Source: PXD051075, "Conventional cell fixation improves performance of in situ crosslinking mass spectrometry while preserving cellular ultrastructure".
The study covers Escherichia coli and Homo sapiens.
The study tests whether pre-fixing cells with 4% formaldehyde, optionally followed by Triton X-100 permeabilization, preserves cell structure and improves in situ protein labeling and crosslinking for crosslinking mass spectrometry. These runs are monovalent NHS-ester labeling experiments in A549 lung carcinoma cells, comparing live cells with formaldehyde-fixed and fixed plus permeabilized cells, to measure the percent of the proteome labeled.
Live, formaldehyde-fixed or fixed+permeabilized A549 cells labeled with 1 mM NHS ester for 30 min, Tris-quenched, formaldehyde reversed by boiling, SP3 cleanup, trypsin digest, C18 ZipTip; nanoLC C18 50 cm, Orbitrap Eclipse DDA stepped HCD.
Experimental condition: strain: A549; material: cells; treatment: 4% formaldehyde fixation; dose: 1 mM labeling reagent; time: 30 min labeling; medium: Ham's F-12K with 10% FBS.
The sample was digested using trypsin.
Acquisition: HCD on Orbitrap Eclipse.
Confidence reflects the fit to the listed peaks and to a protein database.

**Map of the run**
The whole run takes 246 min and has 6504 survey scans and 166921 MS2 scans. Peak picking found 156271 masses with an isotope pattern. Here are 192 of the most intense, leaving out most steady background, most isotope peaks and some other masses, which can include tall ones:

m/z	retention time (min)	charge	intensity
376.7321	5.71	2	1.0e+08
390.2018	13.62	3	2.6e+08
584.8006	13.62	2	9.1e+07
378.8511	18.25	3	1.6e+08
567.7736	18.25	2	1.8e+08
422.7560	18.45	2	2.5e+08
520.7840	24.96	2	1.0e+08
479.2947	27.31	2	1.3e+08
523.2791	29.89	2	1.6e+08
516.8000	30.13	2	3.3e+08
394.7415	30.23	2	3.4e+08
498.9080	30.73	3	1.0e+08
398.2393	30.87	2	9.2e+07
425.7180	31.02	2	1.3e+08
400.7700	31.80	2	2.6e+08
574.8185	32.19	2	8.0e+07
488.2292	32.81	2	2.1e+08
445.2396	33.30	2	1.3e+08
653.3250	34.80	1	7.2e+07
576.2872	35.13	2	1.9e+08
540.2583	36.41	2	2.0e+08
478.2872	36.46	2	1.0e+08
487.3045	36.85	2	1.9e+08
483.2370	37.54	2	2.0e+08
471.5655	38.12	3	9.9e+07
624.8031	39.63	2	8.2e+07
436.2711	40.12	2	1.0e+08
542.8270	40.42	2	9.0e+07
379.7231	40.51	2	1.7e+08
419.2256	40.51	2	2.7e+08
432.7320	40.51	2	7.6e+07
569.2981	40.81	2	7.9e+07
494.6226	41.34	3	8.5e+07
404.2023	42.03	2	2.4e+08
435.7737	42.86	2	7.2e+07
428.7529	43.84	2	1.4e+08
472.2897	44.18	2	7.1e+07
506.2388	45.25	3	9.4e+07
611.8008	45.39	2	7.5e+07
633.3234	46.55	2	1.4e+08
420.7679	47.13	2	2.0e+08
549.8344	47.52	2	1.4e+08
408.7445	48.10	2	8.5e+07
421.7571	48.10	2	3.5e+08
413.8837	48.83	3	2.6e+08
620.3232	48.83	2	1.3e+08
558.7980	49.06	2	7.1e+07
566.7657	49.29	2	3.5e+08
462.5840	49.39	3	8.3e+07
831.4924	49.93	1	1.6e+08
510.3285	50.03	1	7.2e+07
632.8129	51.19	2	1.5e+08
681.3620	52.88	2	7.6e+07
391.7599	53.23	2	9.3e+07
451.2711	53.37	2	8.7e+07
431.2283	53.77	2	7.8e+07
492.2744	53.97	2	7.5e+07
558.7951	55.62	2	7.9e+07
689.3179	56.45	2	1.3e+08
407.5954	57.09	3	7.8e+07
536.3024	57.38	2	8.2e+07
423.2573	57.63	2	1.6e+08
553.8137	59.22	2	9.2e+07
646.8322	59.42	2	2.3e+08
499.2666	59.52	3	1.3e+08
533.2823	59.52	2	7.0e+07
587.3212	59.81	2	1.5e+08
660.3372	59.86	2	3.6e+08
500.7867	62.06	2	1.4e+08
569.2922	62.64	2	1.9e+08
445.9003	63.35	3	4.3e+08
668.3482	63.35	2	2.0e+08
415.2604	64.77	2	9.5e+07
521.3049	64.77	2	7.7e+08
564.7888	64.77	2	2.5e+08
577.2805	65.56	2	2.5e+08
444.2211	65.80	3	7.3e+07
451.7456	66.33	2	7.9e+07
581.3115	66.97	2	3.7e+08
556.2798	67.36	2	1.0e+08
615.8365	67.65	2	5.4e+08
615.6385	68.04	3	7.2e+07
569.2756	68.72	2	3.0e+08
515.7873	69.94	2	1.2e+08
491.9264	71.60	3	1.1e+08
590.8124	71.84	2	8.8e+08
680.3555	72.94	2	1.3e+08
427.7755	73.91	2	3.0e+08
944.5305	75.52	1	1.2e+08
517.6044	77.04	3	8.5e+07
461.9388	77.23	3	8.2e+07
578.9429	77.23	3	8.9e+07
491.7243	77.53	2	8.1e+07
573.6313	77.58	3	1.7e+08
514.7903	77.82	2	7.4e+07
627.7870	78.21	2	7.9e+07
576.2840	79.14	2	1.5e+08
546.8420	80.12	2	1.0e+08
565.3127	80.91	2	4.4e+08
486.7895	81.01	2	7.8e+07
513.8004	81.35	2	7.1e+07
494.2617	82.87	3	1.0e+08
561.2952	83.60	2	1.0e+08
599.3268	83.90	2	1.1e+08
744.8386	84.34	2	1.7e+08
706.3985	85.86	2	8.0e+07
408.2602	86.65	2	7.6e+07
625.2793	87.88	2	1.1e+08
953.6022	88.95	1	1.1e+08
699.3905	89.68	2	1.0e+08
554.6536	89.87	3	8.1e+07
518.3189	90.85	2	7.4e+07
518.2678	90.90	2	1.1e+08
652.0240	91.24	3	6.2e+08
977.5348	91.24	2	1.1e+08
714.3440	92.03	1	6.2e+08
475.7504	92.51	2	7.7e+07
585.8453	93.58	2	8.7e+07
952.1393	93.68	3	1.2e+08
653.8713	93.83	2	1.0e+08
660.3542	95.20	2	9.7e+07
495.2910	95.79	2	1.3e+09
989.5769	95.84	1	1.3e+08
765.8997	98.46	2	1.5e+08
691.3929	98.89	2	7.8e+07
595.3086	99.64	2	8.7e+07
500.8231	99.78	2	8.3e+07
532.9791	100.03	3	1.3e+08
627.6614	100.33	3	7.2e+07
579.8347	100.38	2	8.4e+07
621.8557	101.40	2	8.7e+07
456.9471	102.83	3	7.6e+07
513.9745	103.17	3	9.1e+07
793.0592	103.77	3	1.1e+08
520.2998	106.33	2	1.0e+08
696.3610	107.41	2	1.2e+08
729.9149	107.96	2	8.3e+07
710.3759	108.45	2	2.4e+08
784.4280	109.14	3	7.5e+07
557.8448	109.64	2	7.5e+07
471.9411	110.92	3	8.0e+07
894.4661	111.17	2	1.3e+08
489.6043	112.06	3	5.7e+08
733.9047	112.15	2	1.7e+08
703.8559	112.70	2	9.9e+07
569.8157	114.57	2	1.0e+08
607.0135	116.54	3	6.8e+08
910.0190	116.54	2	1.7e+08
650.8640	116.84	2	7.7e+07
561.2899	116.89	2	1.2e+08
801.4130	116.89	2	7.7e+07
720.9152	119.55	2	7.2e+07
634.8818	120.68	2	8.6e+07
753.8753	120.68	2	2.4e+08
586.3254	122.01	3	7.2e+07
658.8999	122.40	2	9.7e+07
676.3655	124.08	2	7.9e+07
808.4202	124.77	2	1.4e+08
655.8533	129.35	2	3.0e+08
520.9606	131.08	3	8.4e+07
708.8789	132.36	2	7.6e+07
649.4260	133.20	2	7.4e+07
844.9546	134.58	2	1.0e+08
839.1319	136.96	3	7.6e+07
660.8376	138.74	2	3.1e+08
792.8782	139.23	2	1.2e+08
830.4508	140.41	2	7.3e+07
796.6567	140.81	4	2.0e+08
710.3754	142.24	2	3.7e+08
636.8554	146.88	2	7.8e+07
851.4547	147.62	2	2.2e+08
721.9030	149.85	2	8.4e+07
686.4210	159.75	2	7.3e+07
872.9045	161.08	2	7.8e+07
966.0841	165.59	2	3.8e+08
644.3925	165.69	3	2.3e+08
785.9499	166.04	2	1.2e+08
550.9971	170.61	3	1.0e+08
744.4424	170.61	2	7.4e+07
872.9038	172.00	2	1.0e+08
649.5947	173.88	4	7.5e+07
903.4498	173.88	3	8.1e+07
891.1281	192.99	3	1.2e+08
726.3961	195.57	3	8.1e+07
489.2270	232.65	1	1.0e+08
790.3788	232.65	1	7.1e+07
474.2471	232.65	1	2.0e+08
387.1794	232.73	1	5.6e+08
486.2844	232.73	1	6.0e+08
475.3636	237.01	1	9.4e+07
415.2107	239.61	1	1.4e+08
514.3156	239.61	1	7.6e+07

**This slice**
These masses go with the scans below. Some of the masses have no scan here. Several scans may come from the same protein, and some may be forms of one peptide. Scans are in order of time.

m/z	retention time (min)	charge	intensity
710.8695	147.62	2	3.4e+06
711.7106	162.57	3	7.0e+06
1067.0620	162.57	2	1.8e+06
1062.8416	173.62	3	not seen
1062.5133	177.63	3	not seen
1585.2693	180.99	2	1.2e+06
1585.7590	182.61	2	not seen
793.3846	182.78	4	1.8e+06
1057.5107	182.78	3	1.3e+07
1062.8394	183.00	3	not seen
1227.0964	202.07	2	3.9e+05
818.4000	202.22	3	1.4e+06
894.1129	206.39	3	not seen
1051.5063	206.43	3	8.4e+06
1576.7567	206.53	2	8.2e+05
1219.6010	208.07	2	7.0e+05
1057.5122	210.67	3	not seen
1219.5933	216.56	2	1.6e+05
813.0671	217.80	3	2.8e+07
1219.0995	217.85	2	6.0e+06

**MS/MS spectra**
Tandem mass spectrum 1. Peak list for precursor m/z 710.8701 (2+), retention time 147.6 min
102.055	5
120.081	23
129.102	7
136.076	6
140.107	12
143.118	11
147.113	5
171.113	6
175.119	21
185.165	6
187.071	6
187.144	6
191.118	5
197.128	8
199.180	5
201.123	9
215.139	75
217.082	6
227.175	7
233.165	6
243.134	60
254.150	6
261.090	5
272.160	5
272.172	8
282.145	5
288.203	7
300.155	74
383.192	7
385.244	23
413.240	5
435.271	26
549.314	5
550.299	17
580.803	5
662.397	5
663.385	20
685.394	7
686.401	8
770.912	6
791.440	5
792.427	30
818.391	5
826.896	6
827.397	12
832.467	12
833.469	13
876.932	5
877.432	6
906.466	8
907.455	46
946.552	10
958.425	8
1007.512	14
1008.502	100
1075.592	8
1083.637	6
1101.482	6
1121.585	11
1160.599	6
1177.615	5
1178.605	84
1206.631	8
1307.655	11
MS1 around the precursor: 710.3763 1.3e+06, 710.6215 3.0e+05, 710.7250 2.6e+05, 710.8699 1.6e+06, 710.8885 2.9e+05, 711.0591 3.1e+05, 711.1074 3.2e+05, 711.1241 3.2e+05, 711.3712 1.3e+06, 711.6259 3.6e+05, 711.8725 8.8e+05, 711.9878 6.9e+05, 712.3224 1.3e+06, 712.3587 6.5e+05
Peaks accounted for: 175.119 -> y1 +R | 288.203 -> y2 +L | 435.271 -> y3 +F | 550.299 -> y4 +N[Deamidated] | 663.385 -> y5 +I | 792.427 -> y6 +E | 907.455 -> y7 +D | 1008.502 -> y8 +T | 1121.585 -> y9 +L | 1178.605 -> y10 +G | 1307.655 -> y11 +E | 243.134 -> b2 +LE | 300.155 -> b3 +G | 413.240 -> b4 +L | 1160.599 -> y10-H2O | 580.803 -> y10-H2O++ | 282.145 -> b3-H2O | 215.139 -> a2 | 272.160 -> a3 | 385.244 -> a4 | 143.118 -> internal GL-CO | 171.113 -> internal GL | 187.071 -> internal EG | 217.082 -> internal TD | 102.055 -> imm(E) | 120.081 -> imm(F)
Rank 1: LEGLTDEIN[Deamidated]FLR (98%)
Source protein: Keratin, type II cytoskeletal 8 (KRT8, P05787) (or a close relative)

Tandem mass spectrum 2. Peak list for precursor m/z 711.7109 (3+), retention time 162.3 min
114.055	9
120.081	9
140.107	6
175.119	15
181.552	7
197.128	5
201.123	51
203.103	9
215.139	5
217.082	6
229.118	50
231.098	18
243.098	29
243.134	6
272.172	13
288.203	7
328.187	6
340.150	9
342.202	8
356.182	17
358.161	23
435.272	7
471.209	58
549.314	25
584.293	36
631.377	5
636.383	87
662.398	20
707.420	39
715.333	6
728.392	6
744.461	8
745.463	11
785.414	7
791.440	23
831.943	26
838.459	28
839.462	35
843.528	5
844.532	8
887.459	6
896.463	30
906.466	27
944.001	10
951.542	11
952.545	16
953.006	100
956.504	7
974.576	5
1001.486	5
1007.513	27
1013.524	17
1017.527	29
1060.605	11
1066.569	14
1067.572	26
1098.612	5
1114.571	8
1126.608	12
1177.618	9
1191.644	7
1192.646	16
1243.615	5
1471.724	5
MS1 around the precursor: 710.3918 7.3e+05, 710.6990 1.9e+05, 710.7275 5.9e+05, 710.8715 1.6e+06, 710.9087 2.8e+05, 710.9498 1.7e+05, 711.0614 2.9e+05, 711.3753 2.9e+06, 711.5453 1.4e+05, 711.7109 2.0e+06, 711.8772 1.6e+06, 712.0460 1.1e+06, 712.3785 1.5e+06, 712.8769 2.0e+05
Against scan 1, the neutral mass is about 712.39 Da heavier. Recurring here: that scan's y1, y2 and y3.
Peaks accounted for: 175.119 -> y1 +R | 288.203 -> y2 +L | 435.272 -> y3 +F | 549.314 -> y4 +N | 662.398 -> y5 +I | 791.440 -> y6 +E | 906.466 -> y7 +D | 1007.513 -> y8 +T | 1177.618 -> y10 +GL | 831.943 -> y14++ | 896.463 -> y15++ +E | 953.006 -> y16++ +L | 1017.527 -> y17++ +E | 229.118 -> b2 +VE | 342.202 -> b3 +L | 956.504 -> b8 | 1013.524 -> b9 +G | 1126.608 -> b10 +L | 1471.724 -> b13 +TDE | 887.459 -> y15-H2O++ | 944.001 -> y16-H2O++ | 201.123 -> a2 | 1098.612 -> a10 | 197.128 -> internal LT-H2O | 215.139 -> internal LT | 217.082 -> internal ES | 243.134 -> internal EL | 340.150 -> internal DEI-H2O | 358.161 -> internal DEI | 120.081 -> imm(F)
Rank 1: VELESRLEGLTDEINFLR (99%)
Source protein: Keratin, type II cytoskeletal 8 (KRT8, P05787) (or a close relative)

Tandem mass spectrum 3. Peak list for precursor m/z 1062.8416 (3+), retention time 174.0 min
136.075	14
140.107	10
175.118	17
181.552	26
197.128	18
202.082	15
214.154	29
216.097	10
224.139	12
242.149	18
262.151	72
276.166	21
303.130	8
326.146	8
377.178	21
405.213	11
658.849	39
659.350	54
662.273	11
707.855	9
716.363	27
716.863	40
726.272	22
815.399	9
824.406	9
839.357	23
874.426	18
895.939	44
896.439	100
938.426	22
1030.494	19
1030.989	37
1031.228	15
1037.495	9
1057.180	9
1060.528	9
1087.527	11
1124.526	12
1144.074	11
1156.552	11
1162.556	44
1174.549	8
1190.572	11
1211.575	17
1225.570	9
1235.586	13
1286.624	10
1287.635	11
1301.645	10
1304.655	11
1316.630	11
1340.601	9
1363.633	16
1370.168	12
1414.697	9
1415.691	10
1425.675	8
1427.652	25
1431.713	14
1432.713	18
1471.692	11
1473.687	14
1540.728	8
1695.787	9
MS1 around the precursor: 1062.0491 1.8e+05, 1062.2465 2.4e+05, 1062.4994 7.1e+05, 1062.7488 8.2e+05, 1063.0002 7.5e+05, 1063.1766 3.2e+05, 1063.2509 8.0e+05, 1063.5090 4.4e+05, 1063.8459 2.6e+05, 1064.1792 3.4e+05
Peaks accounted for: 175.118 -> y1 +R | 262.151 -> y2 +S | 377.178 -> y3 +N[Deamidated] | 726.272 -> y6 +SM[Oxidation]D | 839.357 -> y7 +L | 938.426 -> y8 +V | 1037.495 -> y9 +V | 1124.526 -> y10 +S | 1225.570 -> y11 +T | 1340.601 -> y12 +D | 1540.728 -> y14 +IS | 242.149 -> b2 +QL | 405.213 -> b3 +Y | 1190.572 -> b9 | 1431.713 -> b11 +LQ | 716.363 -> b11++ | 662.273 -> y6-CH4SO | 874.426 -> y8-CH4SO | 1060.528 -> y10-CH4SO | 1363.633 -> y13-CH4SO | 224.139 -> b2-H2O | 1286.624 -> b10-NH3 | 1414.697 -> b11-NH3 | 707.855 -> b11-NH3++ | 815.399 -> b13-NH3++ | 214.154 -> a2 | 1057.180 -> precursor-NH3+++ | 136.075 -> imm(Y) | 716.863 -> b11++ iso1 | 1287.635 -> b10-NH3 iso1 | 1415.691 -> b11-NH3 iso1 | 1432.713 -> b11 iso1
Rank 1: QLYEEEIRELQSQISDTSVVLSM[Oxidation]DN[Deamidated]SR (99%)
Source protein: Keratin, type II cytoskeletal 8 (KRT8, P05787) (or a close relative)

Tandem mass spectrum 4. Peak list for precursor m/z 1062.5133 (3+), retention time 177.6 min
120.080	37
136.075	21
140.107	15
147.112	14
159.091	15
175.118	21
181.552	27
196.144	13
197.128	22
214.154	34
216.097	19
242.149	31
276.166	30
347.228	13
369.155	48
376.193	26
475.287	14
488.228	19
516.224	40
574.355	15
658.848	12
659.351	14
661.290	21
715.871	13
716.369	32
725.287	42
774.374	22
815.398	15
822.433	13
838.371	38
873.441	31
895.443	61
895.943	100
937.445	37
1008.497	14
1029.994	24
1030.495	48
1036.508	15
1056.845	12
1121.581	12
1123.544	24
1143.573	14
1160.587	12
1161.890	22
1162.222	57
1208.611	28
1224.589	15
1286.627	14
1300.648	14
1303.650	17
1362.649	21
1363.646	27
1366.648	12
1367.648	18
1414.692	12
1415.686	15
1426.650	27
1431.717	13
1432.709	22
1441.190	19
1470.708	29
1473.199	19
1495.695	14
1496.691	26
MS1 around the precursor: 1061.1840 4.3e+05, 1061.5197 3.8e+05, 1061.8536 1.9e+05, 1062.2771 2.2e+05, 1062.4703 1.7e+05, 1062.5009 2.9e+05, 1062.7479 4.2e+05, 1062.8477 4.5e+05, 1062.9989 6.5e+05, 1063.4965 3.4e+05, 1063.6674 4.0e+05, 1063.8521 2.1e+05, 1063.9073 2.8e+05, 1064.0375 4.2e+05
Relative to scan 3, this peptide measures about 0.98 Da lighter. The peaks in common include scan 3's b2, b11 and y1. Shifted by that mass: that scan's y3 to 376.193, y6 to 725.287, y7 to 838.371, y8 to 937.445, y9 to 1036.508.
Peaks accounted for: 175.118 -> y1 +R | 376.193 -> y3 +NS | 725.287 -> y6 +SM[Oxidation]D | 838.371 -> y7 +L | 937.445 -> y8 +V | 1036.508 -> y9 +V | 1123.544 -> y10 +S | 1224.589 -> y11 +T | 1426.650 -> y13 +SD | 242.149 -> b2 +QL | 1303.650 -> b10 | 1431.717 -> b11 +Q | 661.290 -> y6-CH4SO | 774.374 -> y7-CH4SO | 873.441 -> y8-CH4SO | 1160.587 -> y11-CH4SO | 1362.649 -> y13-CH4SO | 1286.627 -> b10-NH3 | 1414.692 -> b11-NH3 | 815.398 -> b13-NH3++ | 214.154 -> a2 | 1056.845 -> precursor-NH3+++ | 136.075 -> imm(Y) | 1363.646 -> y13-CH4SO iso1 | 1415.686 -> b11-NH3 iso1 | 1432.709 -> b11 iso1
Rank 1: QLYEEEIRELQSQISDTSVVLSM[Oxidation]DNSR (90%)
Source protein: Keratin, type II cytoskeletal 8 (KRT8, P05787) (or a close relative)

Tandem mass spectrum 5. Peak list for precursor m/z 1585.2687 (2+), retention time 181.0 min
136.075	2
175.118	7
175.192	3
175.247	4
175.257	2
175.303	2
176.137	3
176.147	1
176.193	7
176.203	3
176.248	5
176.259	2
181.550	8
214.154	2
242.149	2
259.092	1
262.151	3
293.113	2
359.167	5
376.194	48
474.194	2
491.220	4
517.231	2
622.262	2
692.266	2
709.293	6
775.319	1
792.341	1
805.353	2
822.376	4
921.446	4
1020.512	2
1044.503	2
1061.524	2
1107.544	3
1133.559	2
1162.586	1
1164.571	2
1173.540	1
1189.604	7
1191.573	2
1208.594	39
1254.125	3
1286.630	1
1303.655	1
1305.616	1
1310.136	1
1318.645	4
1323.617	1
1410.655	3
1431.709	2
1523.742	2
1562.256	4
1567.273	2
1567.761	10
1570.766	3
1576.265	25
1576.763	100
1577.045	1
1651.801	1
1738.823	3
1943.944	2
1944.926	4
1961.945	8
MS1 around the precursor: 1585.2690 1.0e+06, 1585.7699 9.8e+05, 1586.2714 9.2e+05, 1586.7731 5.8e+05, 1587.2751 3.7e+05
Compared with scan 4, this peptide measures about 16.00 Da lighter. The peaks in common include that scan's b2, b10, b11, y1 and y3. Shifted by that mass: that scan's y6 to 709.293, y7 to 822.376, y8 to 921.446, y9 to 1020.512, y10 to 1107.544.
Peaks accounted for: 175.118 -> y1 +R | 262.151 -> y2 +S | 376.194 -> y3 +N | 491.220 -> y4 +D | 622.262 -> y5 +M | 709.293 -> y6 +S | 822.376 -> y7 +L | 921.446 -> y8 +V | 1020.512 -> y9 +V | 1107.544 -> y10 +S | 1208.594 -> y11 +T | 1323.617 -> y12 +D | 1410.655 -> y13 +S | 1523.742 -> y14 +I | 1651.801 -> y15 +Q | 1738.823 -> y16 +S | 1189.604 -> y21++ | 1254.125 -> y22++ +E | 1318.645 -> y23++ +E | 242.149 -> b2 +QL | 792.341 -> b6 | 1061.524 -> b8 +IR | 1303.655 -> b10 +EL | 1431.709 -> b11 +Q | 1961.945 -> b16 | 359.167 -> y3-NH3 | 474.194 -> y4-NH3 | 692.266 -> y6-NH3 | 805.353 -> y7-NH3 | 1191.573 -> y11-NH3 | 1305.616 -> y12-H2O | 1310.136 -> y23-NH3++ | 517.231 -> b4-NH3 | 775.319 -> b6-NH3 | 1044.503 -> b8-NH3 | 1173.540 -> b9-NH3 | 1286.630 -> b10-NH3 | 1943.944 -> b16-H2O | 1944.926 -> b16-NH3 | 214.154 -> a2 | 1576.265 -> precursor-H2O++ | 1576.763 -> precursor-NH3++ | 259.092 -> internal EE | 293.113 -> internal YE | 136.075 -> imm(Y)
Rank 1: QLYEEEIRELQSQISDTSVVLSMDNSR (99%)
Source protein: Keratin, type II cytoskeletal 8 (KRT8, P05787) (or a close relative)

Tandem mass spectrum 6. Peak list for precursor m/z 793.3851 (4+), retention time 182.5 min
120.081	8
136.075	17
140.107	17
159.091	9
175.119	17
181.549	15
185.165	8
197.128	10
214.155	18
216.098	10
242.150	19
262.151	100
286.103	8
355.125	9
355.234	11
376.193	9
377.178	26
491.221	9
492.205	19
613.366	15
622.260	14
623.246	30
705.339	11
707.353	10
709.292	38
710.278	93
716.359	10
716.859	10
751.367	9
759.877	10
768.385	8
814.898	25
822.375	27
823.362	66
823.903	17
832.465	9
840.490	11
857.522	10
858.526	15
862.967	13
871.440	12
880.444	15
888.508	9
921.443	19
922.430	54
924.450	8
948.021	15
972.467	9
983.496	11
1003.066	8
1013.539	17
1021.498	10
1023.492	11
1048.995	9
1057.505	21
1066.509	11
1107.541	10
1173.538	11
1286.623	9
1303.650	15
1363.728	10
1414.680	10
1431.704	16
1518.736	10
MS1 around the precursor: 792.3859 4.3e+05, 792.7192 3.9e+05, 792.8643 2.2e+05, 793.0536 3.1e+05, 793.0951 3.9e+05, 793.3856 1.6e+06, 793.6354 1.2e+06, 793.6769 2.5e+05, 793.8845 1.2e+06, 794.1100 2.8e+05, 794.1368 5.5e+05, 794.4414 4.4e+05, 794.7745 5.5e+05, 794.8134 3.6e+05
Compared with scan 5, this peptide measures about 0.99 Da heavier. The peaks in common include scan 5's b2, b10, b11, y1 and y2. Shifted by that mass: scan 5's y3 to 377.178, y4 to 492.205, y5 to 623.246, y6 to 710.278, y7 to 823.362.
Peaks accounted for: 175.119 -> y1 +R | 262.151 -> y2 +S | 377.178 -> y3 +N[Deamidated] | 492.205 -> y4 +D | 623.246 -> y5 +M | 710.278 -> y6 +S | 823.362 -> y7 +L | 922.430 -> y8 +V | 1021.498 -> y9 +V | 242.150 -> b2 +QL | 1303.650 -> b10 | 1431.704 -> b11 +Q | 716.359 -> b11++ | 1518.736 -> b12 +S | 759.877 -> b12++ | 823.903 -> b13++ +Q | 880.444 -> b14++ +I | 1173.538 -> b9-NH3 | 1286.623 -> b10-NH3 | 1414.680 -> b11-NH3 | 707.353 -> b11-H2O++ | 751.367 -> b12-NH3++ | 814.898 -> b13-H2O++ | 871.440 -> b14-H2O++ | 972.467 -> b16-H2O++ | 1023.492 -> b17-NH3++ | 1066.509 -> b18-H2O++ | 214.155 -> a2 | 1057.505 -> precursor+++ | 216.098 -> internal QS | 136.075 -> imm(Y) | 716.859 -> b11++ iso1
Rank 1: QLYEEEIRELQSQISDTSVVLSMDN[Deamidated]SR (98%)
Source protein: Keratin, type II cytoskeletal 8 (KRT8, P05787) (or a close relative)

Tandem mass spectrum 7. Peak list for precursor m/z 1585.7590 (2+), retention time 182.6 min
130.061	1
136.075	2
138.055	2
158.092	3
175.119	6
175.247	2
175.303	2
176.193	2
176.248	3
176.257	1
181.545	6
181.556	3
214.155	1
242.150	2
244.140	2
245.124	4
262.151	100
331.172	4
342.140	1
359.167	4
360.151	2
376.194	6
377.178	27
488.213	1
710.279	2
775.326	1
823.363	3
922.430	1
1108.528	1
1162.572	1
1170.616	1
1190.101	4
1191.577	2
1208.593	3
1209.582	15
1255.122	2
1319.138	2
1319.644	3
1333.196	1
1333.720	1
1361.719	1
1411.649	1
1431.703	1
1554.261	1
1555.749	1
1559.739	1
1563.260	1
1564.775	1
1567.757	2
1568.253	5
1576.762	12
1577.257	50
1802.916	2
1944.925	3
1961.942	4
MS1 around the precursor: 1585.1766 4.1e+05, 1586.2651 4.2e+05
The same neutral mass as scan 6, in a different charge state and at about the same time. Recurring here: that scan's b2, b11, y1, y2, y3, y6, y7 and y8.
Peaks accounted for: 175.119 -> y1 +R | 262.151 -> y2 +S | 377.178 -> y3 +N[Deamidated] | 710.279 -> y6 +SMD | 823.363 -> y7 +L | 922.430 -> y8 +V | 1108.528 -> y10 +SV | 1209.582 -> y11 +T | 1411.649 -> y13 +SD | 1190.101 -> y21++ | 1319.138 -> y23++ +EE | 242.150 -> b2 +QL | 1431.703 -> b11 | 1961.942 -> b16 | 158.092 -> y1-NH3 | 244.140 -> y2-H2O | 245.124 -> y2-NH3 | 359.167 -> y3-H2O | 360.151 -> y3-NH3 | 1191.577 -> y11-H2O | 1944.925 -> b16-NH3 | 214.155 -> a2 | 1576.762 -> precursor-H2O++ | 1577.257 -> precursor-NH3++ | 136.075 -> imm(Y) | 1319.644 -> y23++ iso1
Rank 1: QLYEEEIRELQSQISDTSVVLSMDN[Deamidated]SR (99%)
Source protein: Keratin, type II cytoskeletal 8 (KRT8, P05787) (or a close relative)

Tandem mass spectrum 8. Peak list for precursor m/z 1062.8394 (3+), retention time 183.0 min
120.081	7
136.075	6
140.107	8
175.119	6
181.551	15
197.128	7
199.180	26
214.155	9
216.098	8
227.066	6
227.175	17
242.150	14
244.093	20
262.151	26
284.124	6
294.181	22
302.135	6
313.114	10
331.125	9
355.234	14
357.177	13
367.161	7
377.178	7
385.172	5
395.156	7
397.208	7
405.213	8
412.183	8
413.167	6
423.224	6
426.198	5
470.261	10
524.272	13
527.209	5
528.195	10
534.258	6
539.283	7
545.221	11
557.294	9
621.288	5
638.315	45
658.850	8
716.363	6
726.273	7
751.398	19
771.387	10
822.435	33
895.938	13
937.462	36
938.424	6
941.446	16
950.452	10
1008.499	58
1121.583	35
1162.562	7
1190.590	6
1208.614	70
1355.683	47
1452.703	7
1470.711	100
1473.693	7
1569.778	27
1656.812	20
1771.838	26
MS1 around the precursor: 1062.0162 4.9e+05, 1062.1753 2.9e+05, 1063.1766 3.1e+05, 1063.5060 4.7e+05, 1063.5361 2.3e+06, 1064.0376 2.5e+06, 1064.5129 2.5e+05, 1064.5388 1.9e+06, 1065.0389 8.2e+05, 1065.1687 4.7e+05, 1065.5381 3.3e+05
Same precursor as scan 3, but 9 min later. Shared peaks include that scan's b2, b3, b11++, y1, y2, y3, y6 and y8.
Peaks accounted for: 175.119 -> y1 +R | 262.151 -> y2 +S | 377.178 -> y3 +N[Deamidated] | 726.273 -> y6 +SM[Oxidation]D | 938.424 -> y8 +VL | 242.150 -> b2 +QL | 405.213 -> b3 +Y | 534.258 -> b4 +E | 716.363 -> b11++ | 214.155 -> a2 | 136.075 -> imm(Y)
Rank 1: QLYEEEIRELQSQISDTSVVLSM[Oxidation]DN[Deamidated]SR (90%)
Source protein: Keratin, type II cytoskeletal 8 (KRT8, P05787) (or a close relative)

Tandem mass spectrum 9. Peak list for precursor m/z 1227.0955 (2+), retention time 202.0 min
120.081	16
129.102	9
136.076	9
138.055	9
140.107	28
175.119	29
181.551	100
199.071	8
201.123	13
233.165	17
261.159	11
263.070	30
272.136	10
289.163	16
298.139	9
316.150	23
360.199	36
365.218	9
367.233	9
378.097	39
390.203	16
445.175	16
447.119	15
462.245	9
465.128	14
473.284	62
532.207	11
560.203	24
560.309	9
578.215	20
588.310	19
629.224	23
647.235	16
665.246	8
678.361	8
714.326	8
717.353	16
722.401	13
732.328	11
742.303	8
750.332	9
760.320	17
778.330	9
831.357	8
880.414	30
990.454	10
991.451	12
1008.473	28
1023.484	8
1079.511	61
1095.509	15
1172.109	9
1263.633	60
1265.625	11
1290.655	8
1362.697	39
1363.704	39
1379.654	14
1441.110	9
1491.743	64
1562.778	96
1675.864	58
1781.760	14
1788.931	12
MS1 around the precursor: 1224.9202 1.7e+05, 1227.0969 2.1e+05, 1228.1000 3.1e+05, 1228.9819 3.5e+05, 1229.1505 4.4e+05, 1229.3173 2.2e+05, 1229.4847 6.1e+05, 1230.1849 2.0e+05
Peaks accounted for: 175.119 -> y1 +R | 289.163 -> y2 +N | 360.199 -> y3 +A | 473.284 -> y4 +I | 588.310 -> y5 +D | 717.353 -> y6 +E | 880.414 -> y7 +Y | 1008.473 -> y8 +Q | 1079.511 -> y9 +A | 1263.633 -> y10 +K[Propionyl] | 1362.697 -> y11 +V | 1491.743 -> y12 +E | 1562.778 -> y13 +A | 1675.864 -> y14 +I | 201.123 -> b2 +SL | 316.150 -> b3 +D | 578.215 -> b5 +M[Oxidation]D | 665.246 -> b6 +S | 778.330 -> b7 +I | 272.136 -> y2-NH3 | 990.454 -> y8-H2O | 991.451 -> y8-NH3 | 298.139 -> b3-H2O | 445.175 -> b4-H2O | 560.203 -> b5-H2O | 647.235 -> b6-H2O | 714.326 -> b7-CH4SO | 760.320 -> b7-H2O | 750.332 -> a7 | 263.070 -> internal DM[Oxidation] | 378.097 -> internal DM[Oxidation]D | 465.128 -> internal DM[Oxidation]DS | 136.076 -> imm(Y) | 1363.704 -> y11 iso1
Rank 1: SLDM[Oxidation]DSIIAEVK[Propionyl]AQYEDIANR (90%)
Source protein: Keratin, type II cytoskeletal 8 (KRT8, P05787) (or a close relative)

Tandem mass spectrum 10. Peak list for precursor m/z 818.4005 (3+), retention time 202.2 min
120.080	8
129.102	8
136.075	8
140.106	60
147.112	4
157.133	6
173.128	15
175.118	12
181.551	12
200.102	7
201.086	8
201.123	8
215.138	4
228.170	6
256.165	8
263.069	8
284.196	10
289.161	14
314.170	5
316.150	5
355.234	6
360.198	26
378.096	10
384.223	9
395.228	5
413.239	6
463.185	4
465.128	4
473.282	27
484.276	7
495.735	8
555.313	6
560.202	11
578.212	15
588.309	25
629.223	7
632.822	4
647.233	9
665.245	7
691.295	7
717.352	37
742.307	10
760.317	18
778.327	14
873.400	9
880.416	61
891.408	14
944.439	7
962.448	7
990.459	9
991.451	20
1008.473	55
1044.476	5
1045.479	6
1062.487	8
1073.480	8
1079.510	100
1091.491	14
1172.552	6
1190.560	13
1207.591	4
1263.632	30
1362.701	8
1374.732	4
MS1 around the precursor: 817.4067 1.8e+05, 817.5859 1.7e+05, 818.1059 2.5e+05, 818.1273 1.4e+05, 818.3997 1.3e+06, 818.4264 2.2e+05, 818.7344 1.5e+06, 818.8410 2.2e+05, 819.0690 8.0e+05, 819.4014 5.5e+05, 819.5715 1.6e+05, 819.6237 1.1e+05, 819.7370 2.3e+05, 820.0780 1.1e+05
The same neutral mass as scan 9, at another charge and at about the same time. Recurring here: scan 9's y4, y5, y6, y7, y8, y9, y10 and y11.
Peaks accounted for: 175.118 -> y1 +R | 289.161 -> y2 +N | 360.198 -> y3 +A | 473.282 -> y4 +I | 588.309 -> y5 +D | 717.352 -> y6 +E | 880.416 -> y7 +Y | 1008.473 -> y8 +Q | 1079.510 -> y9 +A | 1263.632 -> y10 +K[Propionyl] | 1362.701 -> y11 +V | 201.123 -> b2 +SL | 316.150 -> b3 +D | 463.185 -> b4 +M[Oxidation] | 578.212 -> b5 +D | 665.245 -> b6 +S | 778.327 -> b7 +I | 891.408 -> b8 +I | 962.448 -> b9 +A | 1091.491 -> b10 +E | 1190.560 -> b11 +V | 990.459 -> y8-H2O | 991.451 -> y8-NH3 | 495.735 -> y8-H2O++ | 1062.487 -> y9-NH3 | 560.202 -> b5-H2O | 647.233 -> b6-H2O | 760.317 -> b7-H2O | 873.400 -> b8-H2O | 944.439 -> b9-H2O | 1073.480 -> b10-H2O | 1172.552 -> b11-H2O | 173.128 -> a2 | 200.102 -> internal AQ | 201.086 -> internal AE | 228.170 -> internal K[Propionyl]A-CO | 256.165 -> internal K[Propionyl]A | 263.069 -> internal DM[Oxidation] | 284.196 -> internal VK[Propionyl] | 314.170 -> internal IAE | 355.234 -> internal VK[Propionyl]A | 378.096 -> internal DM[Oxidation]D | 384.223 -> internal K[Propionyl]AQ | 395.228 -> internal EVK[Propionyl]-H2O | 413.239 -> internal EVK[Propionyl] | 465.128 -> internal DM[Oxidation]DS | 484.276 -> internal AEVK[Propionyl] | 136.075 -> imm(Y)
Rank 1: SLDM[Oxidation]DSIIAEVK[Propionyl]AQYEDIANR (90%)
Source protein: Keratin, type II cytoskeletal 8 (KRT8, P05787) (or a close relative)

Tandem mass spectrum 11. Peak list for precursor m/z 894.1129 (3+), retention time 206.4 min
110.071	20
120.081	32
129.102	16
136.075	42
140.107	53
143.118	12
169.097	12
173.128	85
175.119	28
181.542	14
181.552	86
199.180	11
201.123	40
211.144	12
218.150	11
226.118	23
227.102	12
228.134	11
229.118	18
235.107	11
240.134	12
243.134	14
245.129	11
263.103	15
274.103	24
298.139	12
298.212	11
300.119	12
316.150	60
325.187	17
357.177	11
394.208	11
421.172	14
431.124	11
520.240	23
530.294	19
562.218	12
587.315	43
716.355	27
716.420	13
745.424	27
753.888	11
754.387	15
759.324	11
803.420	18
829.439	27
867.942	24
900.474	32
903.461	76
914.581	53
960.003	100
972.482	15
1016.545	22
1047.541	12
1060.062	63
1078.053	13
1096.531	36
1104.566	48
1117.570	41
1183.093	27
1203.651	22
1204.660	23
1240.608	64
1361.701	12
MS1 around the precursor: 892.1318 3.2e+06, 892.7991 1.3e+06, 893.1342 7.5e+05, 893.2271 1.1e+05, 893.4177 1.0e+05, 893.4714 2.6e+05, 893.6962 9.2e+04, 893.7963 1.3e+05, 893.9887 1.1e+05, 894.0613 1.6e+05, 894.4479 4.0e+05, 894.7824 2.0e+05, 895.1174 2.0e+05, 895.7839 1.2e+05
Against scan 10, the neutral mass is about 227.14 Da heavier. Shared peaks include scan 10's b2, b3 and y1.
Peaks accounted for: 175.119 -> y1 +R | 716.420 -> y6 | 753.888 -> y12++ | 803.420 -> y13++ +V | 867.942 -> y14++ +E | 903.461 -> y15++ +A | 960.003 -> y16++ +I | 1016.545 -> y17++ +I | 1060.062 -> y18++ +S | 1117.570 -> y19++ +D | 1183.093 -> y20++ +M | 1240.608 -> y21++ +D | 201.123 -> b2 +SL | 316.150 -> b3 +D | 562.218 -> b5 +MD | 298.139 -> b3-H2O | 173.128 -> a2 | 229.118 -> internal LD | 298.212 -> internal IIA | 421.172 -> internal QYE | 136.075 -> imm(Y) | 754.387 -> y12++ iso1
Rank 1: SLDMDSIIAEVK[Propionyl]AQYEDIANRSR (80%)
Source protein: Keratin, type II cytoskeletal 8 (KRT8, P05787) (or a close relative), if the peptide is right

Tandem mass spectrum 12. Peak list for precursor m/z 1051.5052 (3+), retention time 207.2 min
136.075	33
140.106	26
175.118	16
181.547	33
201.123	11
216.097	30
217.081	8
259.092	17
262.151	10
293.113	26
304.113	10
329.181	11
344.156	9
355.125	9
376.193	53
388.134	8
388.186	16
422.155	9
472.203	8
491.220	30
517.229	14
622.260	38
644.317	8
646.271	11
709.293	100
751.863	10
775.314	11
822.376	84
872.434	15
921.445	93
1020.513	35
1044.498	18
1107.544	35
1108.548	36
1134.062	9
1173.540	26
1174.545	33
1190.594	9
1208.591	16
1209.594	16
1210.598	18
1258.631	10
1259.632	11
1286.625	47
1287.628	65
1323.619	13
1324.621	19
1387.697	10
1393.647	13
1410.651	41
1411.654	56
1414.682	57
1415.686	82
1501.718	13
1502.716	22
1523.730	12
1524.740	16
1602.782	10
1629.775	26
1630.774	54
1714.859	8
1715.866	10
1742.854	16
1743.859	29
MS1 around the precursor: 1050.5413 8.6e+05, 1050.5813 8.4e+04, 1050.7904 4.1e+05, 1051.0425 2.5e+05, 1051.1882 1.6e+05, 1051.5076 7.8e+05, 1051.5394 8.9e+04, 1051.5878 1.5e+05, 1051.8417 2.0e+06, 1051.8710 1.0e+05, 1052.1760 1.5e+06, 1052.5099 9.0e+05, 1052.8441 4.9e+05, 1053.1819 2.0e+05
Relative to scan 5, this peptide measures about 17.03 Da lighter. Recurring here: that scan's y7, y8, y9, y10, y11, y12, y13 and y14. Shifted by that mass: that scan's b6 to 775.314, b8 to 1044.498, b10 to 1286.625, b11 to 1414.682.
Peaks accounted for: 175.118 -> y1 +R | 262.151 -> y2 +S | 376.193 -> y3 +N | 491.220 -> y4 +D | 622.260 -> y5 +M | 709.293 -> y6 +S | 822.376 -> y7 +L | 921.445 -> y8 +V | 1020.513 -> y9 +V | 1107.544 -> y10 +S | 1208.591 -> y11 +T | 1323.619 -> y12 +D | 1410.651 -> y13 +S | 1523.730 -> y14 +I | 388.186 -> b3 +[Gln->pyro-Glu]-QLY | 517.229 -> b4 +E | 646.271 -> b5 +E | 775.314 -> b6 +E | 1044.498 -> b8 +IR | 1173.540 -> b9 +E | 1286.625 -> b10 +L | 1414.682 -> b11 +Q | 1501.718 -> b12 +S | 1629.775 -> b13 +Q | 1742.854 -> b14 +I | 1258.631 -> a10 | 1714.859 -> a14 | 201.123 -> internal IS | 216.097 -> internal QS | 217.081 -> internal DT | 259.092 -> internal EE | 293.113 -> internal YE | 304.113 -> internal SDT | 329.181 -> internal LQS | 344.156 -> internal QSQ | 388.134 -> internal EEE | 422.155 -> internal YEE | 136.075 -> imm(Y) | 1108.548 -> y10 iso1 | 1174.545 -> b9 iso1 | 1209.594 -> y11 iso1 | 1210.598 -> y11 iso2 | 1259.632 -> a10 iso1 | 1287.628 -> b10 iso1 | 1324.621 -> y12 iso1 | 1411.654 -> y13 iso1 | 1415.686 -> b11 iso1 | 1502.716 -> b12 iso1 | 1524.740 -> y14 iso1 | 1715.866 -> a14 iso1 | 1743.859 -> b14 iso1
Rank 1: [Gln->pyro-Glu]-QLYEEEIRELQSQISDTSVVLSMDNSR (99%)
Source protein: Keratin, type II cytoskeletal 8 (KRT8, P05787) (or a close relative)

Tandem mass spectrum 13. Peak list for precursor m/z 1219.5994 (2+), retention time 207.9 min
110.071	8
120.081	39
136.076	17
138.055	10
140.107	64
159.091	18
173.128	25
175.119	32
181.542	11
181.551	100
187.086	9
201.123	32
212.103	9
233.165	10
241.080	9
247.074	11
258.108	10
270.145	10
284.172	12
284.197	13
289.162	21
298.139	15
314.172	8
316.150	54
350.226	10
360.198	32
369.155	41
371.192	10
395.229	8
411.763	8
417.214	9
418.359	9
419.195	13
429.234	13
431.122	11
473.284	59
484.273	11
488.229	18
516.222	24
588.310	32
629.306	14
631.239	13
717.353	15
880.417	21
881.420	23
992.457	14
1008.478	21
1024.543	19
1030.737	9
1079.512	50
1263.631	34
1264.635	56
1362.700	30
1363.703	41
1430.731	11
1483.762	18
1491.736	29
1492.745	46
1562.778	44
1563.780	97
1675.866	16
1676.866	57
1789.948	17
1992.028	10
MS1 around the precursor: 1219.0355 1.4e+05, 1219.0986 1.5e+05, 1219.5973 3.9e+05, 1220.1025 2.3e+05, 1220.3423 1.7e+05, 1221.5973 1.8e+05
Compared with scan 9, the neutral mass is about 14.99 Da lighter. The peaks in common include scan 9's y2, y3, y4, y5, y6, y7, y8 and y9.
Peaks accounted for: 175.119 -> y1 +R | 289.162 -> y2 +N | 360.198 -> y3 +A | 473.284 -> y4 +I | 588.310 -> y5 +D | 717.353 -> y6 +E | 880.417 -> y7 +Y | 1008.478 -> y8 +Q | 1079.512 -> y9 +A | 1264.635 -> y10 +K[Carbamidomethyl] | 1363.703 -> y11 +V | 1492.745 -> y12 +E | 1563.780 -> y13 +A | 1676.866 -> y14 +I | 1789.948 -> y15 +I | 1992.028 -> y17 +DS | 201.123 -> b2 +SL | 316.150 -> b3 +D | 1430.731 -> b13 | 298.139 -> b3-H2O | 631.239 -> b6-H2O | 173.128 -> a2 | 247.074 -> internal DM | 314.172 -> internal IAE | 429.234 -> internal DSII | 136.076 -> imm(Y) | 881.420 -> y7 iso1
Rank 1: SLDMDSIIAEVK[Carbamidomethyl]AQYEDIANR (90%)
Source protein: Keratin, type II cytoskeletal 8 (KRT8, P05787) (or a close relative)

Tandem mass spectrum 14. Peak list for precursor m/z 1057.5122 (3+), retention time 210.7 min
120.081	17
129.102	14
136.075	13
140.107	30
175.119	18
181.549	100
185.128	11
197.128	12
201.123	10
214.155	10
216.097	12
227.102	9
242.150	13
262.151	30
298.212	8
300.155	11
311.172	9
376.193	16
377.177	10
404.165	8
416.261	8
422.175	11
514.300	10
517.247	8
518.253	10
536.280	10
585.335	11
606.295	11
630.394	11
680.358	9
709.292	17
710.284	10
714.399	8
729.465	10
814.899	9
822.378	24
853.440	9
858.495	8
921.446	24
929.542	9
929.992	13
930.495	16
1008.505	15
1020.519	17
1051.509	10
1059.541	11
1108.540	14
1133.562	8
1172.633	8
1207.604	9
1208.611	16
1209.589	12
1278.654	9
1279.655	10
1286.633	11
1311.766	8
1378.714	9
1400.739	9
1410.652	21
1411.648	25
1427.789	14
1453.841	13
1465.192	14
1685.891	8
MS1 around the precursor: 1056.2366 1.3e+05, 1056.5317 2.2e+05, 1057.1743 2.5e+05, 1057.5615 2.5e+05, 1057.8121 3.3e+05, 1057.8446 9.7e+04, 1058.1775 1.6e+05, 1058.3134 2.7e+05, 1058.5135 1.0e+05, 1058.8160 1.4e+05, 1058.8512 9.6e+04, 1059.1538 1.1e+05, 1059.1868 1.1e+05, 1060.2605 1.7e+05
Peaks accounted for: 175.119 -> y1 +R | 262.151 -> y2 +S | 376.193 -> y3 +N | 709.292 -> y6 +SMD | 822.378 -> y7 +L | 921.446 -> y8 +V | 1020.519 -> y9 +V | 1410.652 -> y13 | 1133.562 -> y20++ | 1465.192 -> y25++ | 242.150 -> b2 +QL | 1286.633 -> b10-NH3 | 214.155 -> a2 | 1051.509 -> precursor-H2O+++ | 136.075 -> imm(Y) | 1411.648 -> y13 iso1
Rank 1: QLYEEEIRELQ[Deamidated]SQISDTSVVLSMDNSR (40%); or QLYEEEIRELQSQ[Deamidated]ISDTSVVLSMDNSR (40%)
Localization is not certain.
Source protein: Keratin, type II cytoskeletal 8 (KRT8, P05787) (or a close relative), if the peptide is right

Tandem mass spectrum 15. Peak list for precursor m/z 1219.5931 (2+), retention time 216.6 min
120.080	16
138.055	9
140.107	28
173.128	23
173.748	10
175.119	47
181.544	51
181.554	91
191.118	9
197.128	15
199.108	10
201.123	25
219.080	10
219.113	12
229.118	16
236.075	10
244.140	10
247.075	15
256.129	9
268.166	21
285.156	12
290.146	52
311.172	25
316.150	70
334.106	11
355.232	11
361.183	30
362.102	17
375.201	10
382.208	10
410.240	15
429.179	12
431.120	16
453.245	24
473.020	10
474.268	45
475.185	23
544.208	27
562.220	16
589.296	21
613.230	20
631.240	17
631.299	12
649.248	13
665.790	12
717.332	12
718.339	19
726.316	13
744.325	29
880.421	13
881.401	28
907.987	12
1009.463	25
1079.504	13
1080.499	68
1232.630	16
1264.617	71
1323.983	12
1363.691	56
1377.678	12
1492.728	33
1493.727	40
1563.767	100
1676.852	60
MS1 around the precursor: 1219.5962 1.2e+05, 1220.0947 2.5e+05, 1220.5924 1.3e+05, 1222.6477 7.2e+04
The same precursor as scan 13, but 9 min later. The peaks in common include scan 13's y1, y7, y9, y10, y11, y12, y13 and y14.
Peaks accounted for: 175.119 -> y1 +R | 880.421 -> y7 | 1079.504 -> y9 +AQ | 1264.617 -> y10 +K[Carbamidomethyl] | 1363.691 -> y11 +V | 1492.728 -> y12 +E | 1563.767 -> y13 +A | 1676.852 -> y14 +I | 201.123 -> b2 +SL | 316.150 -> b3 +D | 562.220 -> b5 +MD | 649.248 -> b6 +S | 429.179 -> b4-H2O | 544.208 -> b5-H2O | 631.240 -> b6-H2O | 744.325 -> b7-H2O | 173.128 -> a2 | 334.106 -> internal MDS | 362.102 -> internal DMD | 475.185 -> internal LDMD | 1493.727 -> y12 iso1
Rank 1: SLDMDSIIAEVK[Carbamidomethyl]AQYEDIANR (90%)
Source protein: Keratin, type II cytoskeletal 8 (KRT8, P05787) (or a close relative)

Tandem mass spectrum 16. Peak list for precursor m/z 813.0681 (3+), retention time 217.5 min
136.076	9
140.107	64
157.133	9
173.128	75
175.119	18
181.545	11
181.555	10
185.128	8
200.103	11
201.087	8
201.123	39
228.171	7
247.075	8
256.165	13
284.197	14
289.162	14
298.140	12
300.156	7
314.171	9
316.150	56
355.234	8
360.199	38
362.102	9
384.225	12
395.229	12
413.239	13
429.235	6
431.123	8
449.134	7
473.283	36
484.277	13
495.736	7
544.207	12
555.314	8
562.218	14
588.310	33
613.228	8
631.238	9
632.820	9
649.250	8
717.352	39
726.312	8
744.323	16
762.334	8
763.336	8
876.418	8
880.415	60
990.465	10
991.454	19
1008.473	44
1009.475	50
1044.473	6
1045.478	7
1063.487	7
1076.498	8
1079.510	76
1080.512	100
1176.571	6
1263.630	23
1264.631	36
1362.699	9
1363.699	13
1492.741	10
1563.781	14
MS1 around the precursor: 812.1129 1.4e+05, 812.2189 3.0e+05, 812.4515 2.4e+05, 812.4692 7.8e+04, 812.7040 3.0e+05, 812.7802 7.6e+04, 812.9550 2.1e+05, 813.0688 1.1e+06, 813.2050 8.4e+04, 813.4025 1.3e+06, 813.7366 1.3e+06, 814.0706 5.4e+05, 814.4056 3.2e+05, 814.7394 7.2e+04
Against scan 15, the neutral mass is about 0.99 Da lighter. Shared peaks include scan 15's b2, b3, b5, b6, y1, y7 and y9. Shifted by that mass: that scan's y10 to 1263.630, y11 to 1362.699.
Peaks accounted for: 175.119 -> y1 +R | 289.162 -> y2 +N | 360.199 -> y3 +A | 473.283 -> y4 +I | 588.310 -> y5 +D | 717.352 -> y6 +E | 880.415 -> y7 +Y | 1008.473 -> y8 +Q | 1079.510 -> y9 +A | 1263.630 -> y10 +K[Propionyl] | 1362.699 -> y11 +V | 201.123 -> b2 +SL | 316.150 -> b3 +D | 562.218 -> b5 +MD | 649.250 -> b6 +S | 762.334 -> b7 +I | 990.465 -> y8-H2O | 991.454 -> y8-NH3 | 495.736 -> y8-H2O++ | 298.140 -> b3-H2O | 544.207 -> b5-H2O | 631.238 -> b6-H2O | 744.323 -> b7-H2O | 173.128 -> a2 | 157.133 -> internal IA-CO | 185.128 -> internal IA | 200.103 -> internal AQ | 201.087 -> internal AE | 228.171 -> internal K[Propionyl]A-CO | 247.075 -> internal DM | 256.165 -> internal K[Propionyl]A | 284.197 -> internal VK[Propionyl] | 300.156 -> internal AEV | 314.171 -> internal IAE | 355.234 -> internal VK[Propionyl]A | 362.102 -> internal DMD | 384.225 -> internal K[Propionyl]AQ | 395.229 -> internal EVK[Propionyl]-H2O | 413.239 -> internal EVK[Propionyl] | 429.235 -> internal DSII | 449.134 -> internal DMDS | 484.277 -> internal AEVK[Propionyl] | 136.076 -> imm(Y) | 1009.475 -> y8 iso1 | 1080.512 -> y9 iso1 | 1363.699 -> y11 iso1
Rank 1: SLDMDSIIAEVK[Propionyl]AQYEDIANR (90%)
Source protein: Keratin, type II cytoskeletal 8 (KRT8, P05787) (or a close relative)

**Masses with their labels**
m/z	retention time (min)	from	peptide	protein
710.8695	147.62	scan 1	LEGLTDEIN[Deamidated]FLR	KRT8 (or a close relative)
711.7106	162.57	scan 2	VELESRLEGLTDEINFLR	KRT8 (or a close relative)
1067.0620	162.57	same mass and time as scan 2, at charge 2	VELESRLEGLTDEINFLR	KRT8 (or a close relative)
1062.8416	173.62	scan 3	QLYEEEIRELQSQISDTSVVLSM[Oxidation]DN[Deamidated]SR	KRT8 (or a close relative)
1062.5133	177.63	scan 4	QLYEEEIRELQSQISDTSVVLSM[Oxidation]DNSR	KRT8 (or a close relative)
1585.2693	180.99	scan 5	QLYEEEIRELQSQISDTSVVLSMDNSR	KRT8 (or a close relative)
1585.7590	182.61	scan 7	QLYEEEIRELQSQISDTSVVLSMDN[Deamidated]SR	KRT8 (or a close relative)
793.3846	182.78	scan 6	QLYEEEIRELQSQISDTSVVLSMDN[Deamidated]SR	KRT8 (or a close relative)
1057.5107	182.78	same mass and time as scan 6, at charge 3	QLYEEEIRELQSQISDTSVVLSMDN[Deamidated]SR	KRT8 (or a close relative)
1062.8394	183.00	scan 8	QLYEEEIRELQSQISDTSVVLSM[Oxidation]DN[Deamidated]SR	KRT8 (or a close relative)
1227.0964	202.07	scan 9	SLDM[Oxidation]DSIIAEVK[Propionyl]AQYEDIANR	KRT8 (or a close relative)
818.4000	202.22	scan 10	SLDM[Oxidation]DSIIAEVK[Propionyl]AQYEDIANR	KRT8 (or a close relative)
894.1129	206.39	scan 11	SLDMDSIIAEVK[Propionyl]AQYEDIANRSR (uncertain)	KRT8 (or a close relative), if the peptide is right
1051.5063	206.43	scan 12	[Gln->pyro-Glu]-QLYEEEIRELQSQISDTSVVLSMDNSR	KRT8 (or a close relative)
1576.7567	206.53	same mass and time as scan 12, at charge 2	[Gln->pyro-Glu]-QLYEEEIRELQSQISDTSVVLSMDNSR	KRT8 (or a close relative)
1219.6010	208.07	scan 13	SLDMDSIIAEVK[Carbamidomethyl]AQYEDIANR	KRT8 (or a close relative)
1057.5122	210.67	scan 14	QLYEEEIRELQ[Deamidated]SQISDTSVVLSMDNSR (only a guess)	KRT8 (or a close relative), if the peptide is right
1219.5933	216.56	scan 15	SLDMDSIIAEVK[Carbamidomethyl]AQYEDIANR	KRT8 (or a close relative)
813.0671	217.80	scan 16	SLDMDSIIAEVK[Propionyl]AQYEDIANR	KRT8 (or a close relative)
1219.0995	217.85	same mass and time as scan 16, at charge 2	SLDMDSIIAEVK[Propionyl]AQYEDIANR	KRT8 (or a close relative)

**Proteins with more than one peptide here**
- Scans 1, 2, 3, 4, 5, 6, 7, 8, 9, 10, 12, 13, 15 and 16: 4 peptides of Keratin, type II cytoskeletal 8 (KRT8, P05787). These scans cover residues 208-273 of its 483 residues. Scans 11 and 14 may belong here too.